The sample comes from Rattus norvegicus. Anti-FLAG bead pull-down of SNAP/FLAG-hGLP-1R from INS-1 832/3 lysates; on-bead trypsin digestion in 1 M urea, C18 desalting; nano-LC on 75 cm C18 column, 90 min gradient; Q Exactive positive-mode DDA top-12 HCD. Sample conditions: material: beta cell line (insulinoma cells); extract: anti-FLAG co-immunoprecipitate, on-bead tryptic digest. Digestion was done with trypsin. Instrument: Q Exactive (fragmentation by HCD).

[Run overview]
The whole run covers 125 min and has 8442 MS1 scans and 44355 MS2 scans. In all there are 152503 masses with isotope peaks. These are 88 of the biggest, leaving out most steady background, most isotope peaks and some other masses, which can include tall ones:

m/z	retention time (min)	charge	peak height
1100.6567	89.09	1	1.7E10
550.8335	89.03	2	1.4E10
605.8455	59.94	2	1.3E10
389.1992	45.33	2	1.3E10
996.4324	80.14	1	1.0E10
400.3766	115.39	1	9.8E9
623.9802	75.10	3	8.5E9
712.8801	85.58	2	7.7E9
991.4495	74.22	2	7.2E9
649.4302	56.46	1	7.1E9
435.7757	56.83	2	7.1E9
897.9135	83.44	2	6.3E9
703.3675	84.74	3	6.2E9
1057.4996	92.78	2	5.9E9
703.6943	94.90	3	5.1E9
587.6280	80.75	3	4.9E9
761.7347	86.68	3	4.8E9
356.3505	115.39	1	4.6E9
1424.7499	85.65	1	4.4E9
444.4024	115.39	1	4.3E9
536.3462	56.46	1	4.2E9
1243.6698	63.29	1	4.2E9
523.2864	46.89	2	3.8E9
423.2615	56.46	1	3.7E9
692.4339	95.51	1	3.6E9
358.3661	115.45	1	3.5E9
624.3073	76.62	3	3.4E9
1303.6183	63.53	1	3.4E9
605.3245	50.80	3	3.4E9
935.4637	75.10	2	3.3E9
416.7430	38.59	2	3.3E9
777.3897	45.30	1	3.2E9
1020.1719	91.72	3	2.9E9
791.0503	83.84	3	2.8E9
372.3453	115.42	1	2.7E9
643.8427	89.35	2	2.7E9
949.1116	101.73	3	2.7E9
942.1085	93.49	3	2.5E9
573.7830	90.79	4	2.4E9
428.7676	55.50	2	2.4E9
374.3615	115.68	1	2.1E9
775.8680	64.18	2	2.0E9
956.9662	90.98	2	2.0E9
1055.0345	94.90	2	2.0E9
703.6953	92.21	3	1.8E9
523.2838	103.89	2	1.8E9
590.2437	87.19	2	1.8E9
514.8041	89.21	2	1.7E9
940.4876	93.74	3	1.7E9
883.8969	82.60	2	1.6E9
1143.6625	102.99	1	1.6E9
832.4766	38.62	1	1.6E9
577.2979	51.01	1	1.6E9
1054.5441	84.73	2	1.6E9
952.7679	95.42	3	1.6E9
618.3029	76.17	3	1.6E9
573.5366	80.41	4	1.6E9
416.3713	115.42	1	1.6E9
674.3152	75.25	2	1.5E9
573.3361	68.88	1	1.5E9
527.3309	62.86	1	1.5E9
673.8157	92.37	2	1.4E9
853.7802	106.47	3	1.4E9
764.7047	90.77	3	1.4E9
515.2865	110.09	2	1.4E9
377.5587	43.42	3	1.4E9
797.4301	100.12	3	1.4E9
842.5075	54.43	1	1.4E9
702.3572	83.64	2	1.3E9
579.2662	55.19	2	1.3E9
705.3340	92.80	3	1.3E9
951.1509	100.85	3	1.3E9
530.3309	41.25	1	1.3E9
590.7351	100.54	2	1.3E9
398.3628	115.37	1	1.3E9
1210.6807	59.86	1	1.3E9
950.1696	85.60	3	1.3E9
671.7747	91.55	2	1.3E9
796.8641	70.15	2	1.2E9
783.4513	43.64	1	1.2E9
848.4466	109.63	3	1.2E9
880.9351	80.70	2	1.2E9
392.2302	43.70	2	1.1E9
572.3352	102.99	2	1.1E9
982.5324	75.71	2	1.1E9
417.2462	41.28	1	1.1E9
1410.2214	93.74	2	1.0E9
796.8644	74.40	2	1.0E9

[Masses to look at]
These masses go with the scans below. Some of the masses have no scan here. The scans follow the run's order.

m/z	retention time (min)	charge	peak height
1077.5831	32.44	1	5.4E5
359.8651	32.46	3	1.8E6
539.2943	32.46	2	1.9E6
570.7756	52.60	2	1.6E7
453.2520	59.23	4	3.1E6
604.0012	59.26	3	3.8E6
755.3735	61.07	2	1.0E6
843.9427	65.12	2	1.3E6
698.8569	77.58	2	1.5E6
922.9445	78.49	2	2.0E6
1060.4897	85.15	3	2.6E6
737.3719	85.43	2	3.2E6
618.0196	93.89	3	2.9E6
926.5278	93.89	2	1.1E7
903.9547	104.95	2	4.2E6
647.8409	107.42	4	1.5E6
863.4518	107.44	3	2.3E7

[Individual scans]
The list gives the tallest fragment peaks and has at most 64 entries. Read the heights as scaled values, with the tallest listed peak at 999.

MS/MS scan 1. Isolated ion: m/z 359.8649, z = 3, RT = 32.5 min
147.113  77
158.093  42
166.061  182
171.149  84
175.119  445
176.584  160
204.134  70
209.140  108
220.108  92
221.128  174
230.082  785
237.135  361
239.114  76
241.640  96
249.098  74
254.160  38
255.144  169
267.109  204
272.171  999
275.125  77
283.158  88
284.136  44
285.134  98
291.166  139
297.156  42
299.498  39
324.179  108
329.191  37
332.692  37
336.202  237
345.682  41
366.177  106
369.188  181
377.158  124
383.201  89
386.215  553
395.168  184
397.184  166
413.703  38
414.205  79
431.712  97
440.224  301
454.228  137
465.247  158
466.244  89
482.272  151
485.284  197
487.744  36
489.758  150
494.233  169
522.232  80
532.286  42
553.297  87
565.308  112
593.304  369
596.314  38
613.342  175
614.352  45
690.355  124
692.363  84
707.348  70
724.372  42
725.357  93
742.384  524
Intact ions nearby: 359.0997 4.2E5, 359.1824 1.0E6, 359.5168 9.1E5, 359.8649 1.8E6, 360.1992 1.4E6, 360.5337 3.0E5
First choice: VVHEQVNPR 99%
Annotation: 272.171 -> y2, 386.215 -> y3, 742.384 -> y6, 175.119 -> y1, 593.304 -> b5, 237.135 -> int VH, 440.224 -> y7^2, 336.202 -> b3, 267.109 -> int HE, 485.284 -> y4, 395.168 -> int HEQ, 369.188 -> y3-NH3, 613.342 -> y5, 255.144 -> y2-NH3, 494.233 -> int VHEQ, 465.247 -> b4, 489.758 -> y8^2, 377.158 -> int HEQ-H2O, 565.308 -> a5, 209.140 -> int VH-CO, 366.177 -> int VHE, 431.712 -> y7-NH3^2, 725.357 -> y6-NH3, 171.149 -> a2, 239.114 -> int HE-CO, 249.098 -> int HE-H2O, 297.156 -> b5^2, 158.093 -> y1-NH3, 724.372 -> y6-H2O, 596.314 -> y5-NH3, 254.160 -> y2-H2O
Further peaks fit a co-eluting peptide: TFHHVYSGK/3 at m/z 359.18, with 147.113 -> y1, 204.134 -> y2, 291.166 -> y3, 454.228 -> y4, 553.297 -> y5, 690.355 -> y6

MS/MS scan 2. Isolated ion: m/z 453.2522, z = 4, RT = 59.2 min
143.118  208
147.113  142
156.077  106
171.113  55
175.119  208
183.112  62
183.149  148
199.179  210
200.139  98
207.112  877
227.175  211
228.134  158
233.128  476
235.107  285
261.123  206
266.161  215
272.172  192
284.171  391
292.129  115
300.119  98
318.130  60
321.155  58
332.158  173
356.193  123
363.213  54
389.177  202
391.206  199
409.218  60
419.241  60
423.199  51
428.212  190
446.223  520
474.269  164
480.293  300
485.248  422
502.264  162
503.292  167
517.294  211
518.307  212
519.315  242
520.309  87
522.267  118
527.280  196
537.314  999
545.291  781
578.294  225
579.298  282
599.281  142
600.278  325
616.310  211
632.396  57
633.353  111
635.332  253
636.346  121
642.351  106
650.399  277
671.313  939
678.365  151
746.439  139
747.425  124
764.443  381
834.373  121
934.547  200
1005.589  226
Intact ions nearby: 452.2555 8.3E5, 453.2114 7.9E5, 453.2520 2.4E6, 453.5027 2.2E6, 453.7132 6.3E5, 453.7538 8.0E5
First choice: KTSEVPYAGINIGPVHK 99%
Annotation: 537.314 -> y5, 545.291 -> b5, 446.223 -> b4, 284.171 -> y2, 764.443 -> y7, 480.293 -> y4, 650.399 -> y6, 1005.589 -> y10, 266.161 -> y2-H2O, 616.310 -> int PYAGIN, 934.547 -> y9, 391.206 -> int GPVH, 527.280 -> b5-H2O, 428.212 -> b4-H2O, 332.158 -> int PYA, 503.292 -> y10^2, 502.264 -> int PYAGI, 147.113 -> y1, 747.425 -> y7-NH3, 356.193 -> int AGIN, 292.129 -> int YAG, 633.353 -> y12^2, 642.351 -> b6, 300.119 -> int TSE-H2O, 318.130 -> int TSE

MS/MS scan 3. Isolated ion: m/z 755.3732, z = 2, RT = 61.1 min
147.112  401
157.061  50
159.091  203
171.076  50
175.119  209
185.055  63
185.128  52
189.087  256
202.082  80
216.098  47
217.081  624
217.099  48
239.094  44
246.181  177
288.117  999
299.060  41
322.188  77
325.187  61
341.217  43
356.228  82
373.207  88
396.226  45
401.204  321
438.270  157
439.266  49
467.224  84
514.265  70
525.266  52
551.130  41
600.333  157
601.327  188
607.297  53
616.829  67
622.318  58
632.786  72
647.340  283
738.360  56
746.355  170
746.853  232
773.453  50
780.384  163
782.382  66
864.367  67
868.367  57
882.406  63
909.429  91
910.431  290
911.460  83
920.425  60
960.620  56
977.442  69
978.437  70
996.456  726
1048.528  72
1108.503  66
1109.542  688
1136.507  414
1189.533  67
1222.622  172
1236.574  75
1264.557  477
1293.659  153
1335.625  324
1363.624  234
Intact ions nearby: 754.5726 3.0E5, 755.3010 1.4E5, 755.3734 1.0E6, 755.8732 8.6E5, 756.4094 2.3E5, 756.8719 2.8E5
First choice: SEALLSESAPEQVK and a sodium ion in place of a proton (+21.982 Da), position not fixed by the fragments 90%
Annotation: 288.117 -> b3, 996.456 -> y9, 1109.542 -> y10, 217.081 -> b2, 1264.557 -> b12, 1136.507 -> b11, 147.112 -> y1, 401.204 -> b4, 647.340 -> y12^2, 189.087 -> a2, 1363.624 -> b13, 746.853 -> p-NH3^2, 601.327 -> b6, 246.181 -> y2, 1222.622 -> y11, 746.355 -> p-H2O^2, 780.384 -> y7, 1293.659 -> y12, 909.429 -> y8, 373.207 -> a4, 356.228 -> y3-H2O, 1236.574 -> a12, 978.437 -> y9-H2O, 1108.503 -> a11, 622.318 -> y5, 525.266 -> y4, 185.128 -> int AL

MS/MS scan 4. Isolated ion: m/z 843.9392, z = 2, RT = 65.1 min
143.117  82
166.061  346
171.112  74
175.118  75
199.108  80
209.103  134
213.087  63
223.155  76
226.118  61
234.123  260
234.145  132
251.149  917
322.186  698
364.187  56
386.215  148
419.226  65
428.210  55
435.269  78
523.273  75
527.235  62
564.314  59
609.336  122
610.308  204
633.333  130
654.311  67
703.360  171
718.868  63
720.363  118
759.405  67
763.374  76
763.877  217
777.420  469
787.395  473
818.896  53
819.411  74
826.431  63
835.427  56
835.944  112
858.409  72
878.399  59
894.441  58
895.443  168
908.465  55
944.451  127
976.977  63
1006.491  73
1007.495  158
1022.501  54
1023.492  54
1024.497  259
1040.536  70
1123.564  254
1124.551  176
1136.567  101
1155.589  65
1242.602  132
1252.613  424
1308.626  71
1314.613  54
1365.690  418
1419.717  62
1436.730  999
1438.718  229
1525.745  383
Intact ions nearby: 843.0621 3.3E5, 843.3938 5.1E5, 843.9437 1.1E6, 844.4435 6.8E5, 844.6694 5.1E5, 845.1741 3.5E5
First choice: IHALEVELQNVGQSK plus a sodium ion in place of a proton (+21.982 Da), site not determined 90%
Annotation: 1436.730 -> y13, 251.149 -> b2, 322.186 -> b3, 787.395 -> y14^2, 1252.613 -> y11, 1365.690 -> y12, 1024.497 -> y9, 1123.564 -> y10, 209.103 -> int HA, 234.145 -> y2, 435.269 -> b4, 223.155 -> a2, 1006.491 -> y9-H2O, 419.226 -> y4, 718.868 -> y13^2, 1419.717 -> y13-NH3, 564.314 -> b5, 835.427 -> p-NH3^2

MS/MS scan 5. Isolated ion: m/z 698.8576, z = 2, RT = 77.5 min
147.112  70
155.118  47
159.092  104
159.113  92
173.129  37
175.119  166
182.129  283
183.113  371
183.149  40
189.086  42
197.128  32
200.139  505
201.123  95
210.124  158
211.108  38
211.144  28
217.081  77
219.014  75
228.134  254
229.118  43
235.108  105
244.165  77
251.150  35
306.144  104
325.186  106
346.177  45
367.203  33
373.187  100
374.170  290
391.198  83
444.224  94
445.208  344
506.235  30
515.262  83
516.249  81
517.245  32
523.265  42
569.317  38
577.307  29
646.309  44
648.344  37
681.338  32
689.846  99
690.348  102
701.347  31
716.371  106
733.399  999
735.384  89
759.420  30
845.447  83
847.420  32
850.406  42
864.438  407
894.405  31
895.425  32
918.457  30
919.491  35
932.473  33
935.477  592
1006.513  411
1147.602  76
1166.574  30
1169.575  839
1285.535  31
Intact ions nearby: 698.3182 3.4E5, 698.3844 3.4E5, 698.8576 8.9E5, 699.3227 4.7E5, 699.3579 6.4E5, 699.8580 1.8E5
First choice: QVYAAMPINSFR 99%
Annotation: 733.399 -> y6, 1169.575 -> y10, 935.477 -> y8, 200.139 -> a2, 1006.513 -> y9, 864.438 -> y7, 445.208 -> b4-NH3, 374.170 -> b3-NH3, 228.134 -> b2, 175.119 -> y1, 210.124 -> b2-H2O, 716.371 -> y6-NH3, 325.186 -> int PIN, 235.108 -> int YA, 306.144 -> int YAA, 690.348 -> p-NH3^2, 373.187 -> b3-H2O, 689.846 -> p-H2O^2, 444.224 -> b4-H2O, 515.262 -> b5-H2O, 391.198 -> b3, 516.249 -> b5-NH3, 523.265 -> y4, 183.149 -> int PI-CO, 211.108 -> b2-NH3, 367.203 -> y6^2, 847.420 -> y7-NH3, 506.235 -> y4-NH3, 918.457 -> y8-NH3, 211.144 -> int PI

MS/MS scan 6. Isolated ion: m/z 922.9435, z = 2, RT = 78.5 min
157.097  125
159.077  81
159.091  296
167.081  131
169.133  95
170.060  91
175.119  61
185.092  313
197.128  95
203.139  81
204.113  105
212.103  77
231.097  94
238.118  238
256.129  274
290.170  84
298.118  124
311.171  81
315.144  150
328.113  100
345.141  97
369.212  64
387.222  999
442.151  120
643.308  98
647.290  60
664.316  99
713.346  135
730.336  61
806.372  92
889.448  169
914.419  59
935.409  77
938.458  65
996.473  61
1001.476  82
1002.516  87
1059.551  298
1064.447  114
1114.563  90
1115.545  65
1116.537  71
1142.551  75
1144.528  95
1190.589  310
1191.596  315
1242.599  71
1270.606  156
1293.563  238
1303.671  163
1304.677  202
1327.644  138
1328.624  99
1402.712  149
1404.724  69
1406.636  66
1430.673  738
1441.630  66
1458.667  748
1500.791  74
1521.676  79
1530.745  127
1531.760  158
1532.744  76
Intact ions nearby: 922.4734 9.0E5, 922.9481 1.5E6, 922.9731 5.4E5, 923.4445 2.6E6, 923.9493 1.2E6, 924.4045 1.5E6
First choice: WQQGGRPQGFQGMPSAL 99%
Annotation: 387.222 -> y4, 1458.667 -> b13, 1430.673 -> a13, 159.091 -> imm(W), 256.129 -> int PSA, 238.118 -> int PSA-H2O, 1531.760 -> y15 isotope, 1270.606 -> b11, 315.144 -> b2, 713.346 -> b6, 1530.745 -> y15, 298.118 -> b2-NH3, 664.316 -> b12^2, 290.170 -> y3, 203.139 -> y2, 1142.551 -> b10, 1441.630 -> b13-NH3, 938.458 -> b8, 369.212 -> y4-H2O

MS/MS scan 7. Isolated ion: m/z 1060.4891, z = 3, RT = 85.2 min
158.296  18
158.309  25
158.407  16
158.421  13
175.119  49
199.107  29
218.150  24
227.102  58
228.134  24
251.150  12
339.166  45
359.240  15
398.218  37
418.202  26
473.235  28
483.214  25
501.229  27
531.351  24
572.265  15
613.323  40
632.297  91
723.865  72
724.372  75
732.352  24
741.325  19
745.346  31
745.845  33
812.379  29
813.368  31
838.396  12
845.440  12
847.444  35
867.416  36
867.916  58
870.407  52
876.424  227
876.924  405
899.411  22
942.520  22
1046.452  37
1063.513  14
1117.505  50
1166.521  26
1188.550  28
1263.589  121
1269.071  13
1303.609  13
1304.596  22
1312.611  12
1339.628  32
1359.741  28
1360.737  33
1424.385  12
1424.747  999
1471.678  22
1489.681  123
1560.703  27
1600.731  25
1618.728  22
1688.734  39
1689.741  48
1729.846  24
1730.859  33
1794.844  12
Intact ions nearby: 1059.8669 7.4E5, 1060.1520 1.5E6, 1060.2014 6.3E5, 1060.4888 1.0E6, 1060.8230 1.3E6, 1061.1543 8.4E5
First choice: ASDGGLAAGSSAMHVASFAPEPCTDNSDSLIAK selected as M+2 90%
Annotation: 1489.681 -> y14, 1263.589 -> y12, 632.297 -> y12^2, 847.444 -> y8, 745.845 -> y14^2 isotope, 745.346 -> y14^2, 473.235 -> y9-NH3^2, 1560.703 -> y15, 501.229 -> b6, 1166.521 -> y11, 483.214 -> b6-H2O, 531.351 -> y5, 218.150 -> y2, 1471.678 -> y14-H2O, 572.265 -> b7, 1063.513 -> y10, 1303.609 -> y26^2, 1312.611 -> b15, 1794.844 -> y17

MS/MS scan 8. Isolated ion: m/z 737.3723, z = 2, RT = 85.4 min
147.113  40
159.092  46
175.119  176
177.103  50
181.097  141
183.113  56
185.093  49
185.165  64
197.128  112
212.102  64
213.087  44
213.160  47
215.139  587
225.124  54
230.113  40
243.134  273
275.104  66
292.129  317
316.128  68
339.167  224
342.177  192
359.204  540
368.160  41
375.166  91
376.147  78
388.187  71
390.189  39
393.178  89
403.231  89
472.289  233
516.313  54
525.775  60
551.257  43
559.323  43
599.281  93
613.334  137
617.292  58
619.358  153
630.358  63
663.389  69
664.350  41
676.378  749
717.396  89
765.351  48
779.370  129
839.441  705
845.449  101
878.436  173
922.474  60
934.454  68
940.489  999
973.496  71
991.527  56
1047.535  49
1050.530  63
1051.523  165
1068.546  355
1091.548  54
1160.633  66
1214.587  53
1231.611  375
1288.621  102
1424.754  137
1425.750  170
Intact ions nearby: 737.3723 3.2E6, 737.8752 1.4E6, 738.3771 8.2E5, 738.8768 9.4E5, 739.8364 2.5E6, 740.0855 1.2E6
First choice: EIYQTYGFLPSR 99%
Annotation: 940.489 -> y8, 676.378 -> y6, 839.441 -> y7, 215.139 -> a2, 359.204 -> y3, 1231.611 -> y10, 1068.546 -> y9, 292.129 -> int YQ, 243.134 -> b2, 472.289 -> y4, 342.177 -> y3-NH3, 175.119 -> y1, 1051.523 -> y9-NH3, 619.358 -> y5, 375.166 -> int YQT-H2O, 393.178 -> int YQT, 388.187 -> b3-H2O, 212.102 -> int QT-H2O, 1050.530 -> y9-H2O, 922.474 -> y8-H2O, 525.775 -> y9-H2O^2, 617.292 -> b5-H2O, 225.124 -> b2-H2O, 1214.587 -> y10-NH3, 185.093 -> int PS, 368.160 -> int YGF, 230.113 -> int QT

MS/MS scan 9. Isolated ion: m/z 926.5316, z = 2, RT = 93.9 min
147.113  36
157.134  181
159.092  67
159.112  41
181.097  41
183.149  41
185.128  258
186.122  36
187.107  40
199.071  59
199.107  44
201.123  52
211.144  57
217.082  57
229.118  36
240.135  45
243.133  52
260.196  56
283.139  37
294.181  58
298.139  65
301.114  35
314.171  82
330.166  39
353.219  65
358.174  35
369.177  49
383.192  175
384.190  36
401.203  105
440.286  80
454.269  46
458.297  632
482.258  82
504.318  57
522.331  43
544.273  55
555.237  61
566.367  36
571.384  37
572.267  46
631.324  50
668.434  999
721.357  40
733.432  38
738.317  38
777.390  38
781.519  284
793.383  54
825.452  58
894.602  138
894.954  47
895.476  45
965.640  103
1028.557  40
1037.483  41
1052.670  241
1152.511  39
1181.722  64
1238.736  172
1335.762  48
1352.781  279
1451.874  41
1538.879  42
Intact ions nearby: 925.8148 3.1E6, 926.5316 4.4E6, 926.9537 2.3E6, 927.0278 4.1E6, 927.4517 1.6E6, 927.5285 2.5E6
First choice: ALESVNGESAIIPLPTIK 90%
Annotation: 668.434 -> y6, 458.297 -> y4, 781.519 -> y7, 1352.781 -> y13, 185.128 -> b2, 1052.670 -> y10, 157.134 -> a2, 383.192 -> b4-H2O, 1238.736 -> y12, 894.602 -> y8, 401.203 -> b4, 965.640 -> y9, 482.258 -> b5-H2O, 314.171 -> b3, 440.286 -> y4-H2O, 1181.722 -> y11, 199.071 -> int ES-H2O, 825.452 -> y16-H2O^2, 211.144 -> int IP, 217.082 -> int ES, 260.196 -> y2, 243.133 -> int LE, 1335.762 -> y13-NH3, 199.107 -> int PT, 522.331 -> int PLPTI, 1538.879 -> y15, 181.097 -> int PT-H2O, 159.112 -> int SV-CO, 183.149 -> int IP-CO, 187.107 -> int SV, 330.166 -> int LES, 571.384 -> y5, 147.113 -> y1, 358.174 -> int SVNG, 301.114 -> int NGE

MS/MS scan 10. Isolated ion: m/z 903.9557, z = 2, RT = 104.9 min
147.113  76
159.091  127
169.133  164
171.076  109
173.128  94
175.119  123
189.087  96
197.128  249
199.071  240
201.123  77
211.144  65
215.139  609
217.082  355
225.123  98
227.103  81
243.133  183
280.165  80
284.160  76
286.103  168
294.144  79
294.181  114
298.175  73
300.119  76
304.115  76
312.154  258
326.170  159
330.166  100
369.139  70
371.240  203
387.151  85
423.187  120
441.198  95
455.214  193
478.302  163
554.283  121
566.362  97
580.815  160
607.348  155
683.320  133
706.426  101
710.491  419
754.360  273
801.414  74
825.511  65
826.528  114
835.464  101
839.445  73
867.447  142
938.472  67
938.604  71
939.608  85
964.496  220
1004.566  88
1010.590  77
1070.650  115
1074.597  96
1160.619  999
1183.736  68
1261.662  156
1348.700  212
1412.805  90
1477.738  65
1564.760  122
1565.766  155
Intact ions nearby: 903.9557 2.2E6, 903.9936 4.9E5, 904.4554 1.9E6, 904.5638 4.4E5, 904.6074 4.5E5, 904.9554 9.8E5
First choice: EISESTPVEEVEALFK 99%
Annotation: 1160.619 -> y10, 215.139 -> a2, 217.082 -> int SE, 312.154 -> b3-H2O, 197.128 -> int PV, 199.071 -> int SE-H2O, 964.496 -> y8, 1348.700 -> y12, 455.214 -> int PVEE, 243.133 -> b2, 286.103 -> int SES-H2O, 169.133 -> int PV-CO, 478.302 -> y4, 580.815 -> y10^2, 326.170 -> int PVE, 1261.662 -> y11, 607.348 -> y5, 1565.766 -> y14 isotope, 683.320 -> int PVEEVE, 1564.760 -> y14, 554.283 -> int PVEEV, 294.181 -> y2, 171.076 -> int ST-H2O, 706.426 -> y6, 835.464 -> y7, 330.166 -> b3, 225.123 -> b2-H2O, 189.087 -> int ST, 441.198 -> b4-H2O, 173.128 -> int IS-CO, 280.165 -> int TPV-H2O, 201.123 -> int IS, 147.113 -> y1, 304.115 -> int SES, 839.445 -> y15^2, 298.175 -> int TPV, 1477.738 -> y13

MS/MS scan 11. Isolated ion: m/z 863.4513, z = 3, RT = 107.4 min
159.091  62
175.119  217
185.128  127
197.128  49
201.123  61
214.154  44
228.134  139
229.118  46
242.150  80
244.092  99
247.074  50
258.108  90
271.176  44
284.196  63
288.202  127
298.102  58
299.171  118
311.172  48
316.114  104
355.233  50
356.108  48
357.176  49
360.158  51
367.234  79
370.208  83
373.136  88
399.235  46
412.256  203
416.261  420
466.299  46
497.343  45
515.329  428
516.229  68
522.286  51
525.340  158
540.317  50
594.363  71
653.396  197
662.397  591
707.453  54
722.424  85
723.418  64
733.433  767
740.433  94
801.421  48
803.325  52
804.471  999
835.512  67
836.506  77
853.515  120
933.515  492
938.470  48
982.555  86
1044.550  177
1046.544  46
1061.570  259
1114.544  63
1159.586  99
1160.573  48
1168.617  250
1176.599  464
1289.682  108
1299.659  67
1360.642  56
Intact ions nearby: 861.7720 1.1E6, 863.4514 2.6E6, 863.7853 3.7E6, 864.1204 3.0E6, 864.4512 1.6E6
First choice: IAVQLQSIEADMLDQEAAFVQIR 99%
Annotation: 804.471 -> y7, 733.433 -> y6, 662.397 -> y5, 933.515 -> y8, 1176.599 -> y10, 515.329 -> y4, 416.261 -> y3, 1061.570 -> y9, 1168.617 -> b11, 175.119 -> y1, 412.256 -> b4, 653.396 -> b6, 1044.550 -> y9-NH3, 525.340 -> b5, 228.134 -> int VQ, 288.202 -> y2, 185.128 -> b2, 853.515 -> b8, 299.171 -> int AVQ, 1289.682 -> y11, 316.114 -> int EAD, 244.092 -> int DQ, 740.433 -> b7, 258.108 -> int QE, 373.136 -> int DQE, 982.555 -> b9, 722.424 -> b7-H2O, 370.208 -> int QLQ, 242.150 -> int QL, 1299.659 -> b12, 284.196 -> b3, 201.123 -> int SI, 298.102 -> int EAD-H2O, 360.158 -> int DML, 522.286 -> y9-H2O^2, 247.074 -> int DM, 357.176 -> int LDQ, 399.235 -> y3-NH3, 229.118 -> int LD, 497.343 -> a5, 271.176 -> y2-NH3, 214.154 -> int QL-CO

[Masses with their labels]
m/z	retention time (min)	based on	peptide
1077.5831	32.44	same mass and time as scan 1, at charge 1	VVHEQVNPR
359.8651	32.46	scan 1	VVHEQVNPR
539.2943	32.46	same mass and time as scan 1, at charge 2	VVHEQVNPR
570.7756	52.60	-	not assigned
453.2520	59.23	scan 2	KTSEVPYAGINIGPVHK
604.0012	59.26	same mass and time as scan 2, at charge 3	KTSEVPYAGINIGPVHK
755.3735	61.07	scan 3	SEALLSESAPEQVK, carrying a sodium ion in place of a proton (+21.982 Da) at an undetermined site
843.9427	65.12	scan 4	IHALEVELQNVGQSK and a sodium ion in place of a proton (+21.982 Da), position not fixed by the fragments
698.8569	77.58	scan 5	QVYAAMPINSFR
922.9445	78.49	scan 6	WQQGGRPQGFQGMPSAL
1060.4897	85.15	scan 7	ASDGGLAAGSSAMHVASFAPEPCTDNSDSLIAK selected as M+2
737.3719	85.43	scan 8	EIYQTYGFLPSR
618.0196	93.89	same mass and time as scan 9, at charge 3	ALESVNGESAIIPLPTIK
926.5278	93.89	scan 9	ALESVNGESAIIPLPTIK
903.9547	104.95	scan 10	EISESTPVEEVEALFK
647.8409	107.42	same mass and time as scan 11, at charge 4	IAVQLQSIEADMLDQEAAFVQIR
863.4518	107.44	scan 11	IAVQLQSIEADMLDQEAAFVQIR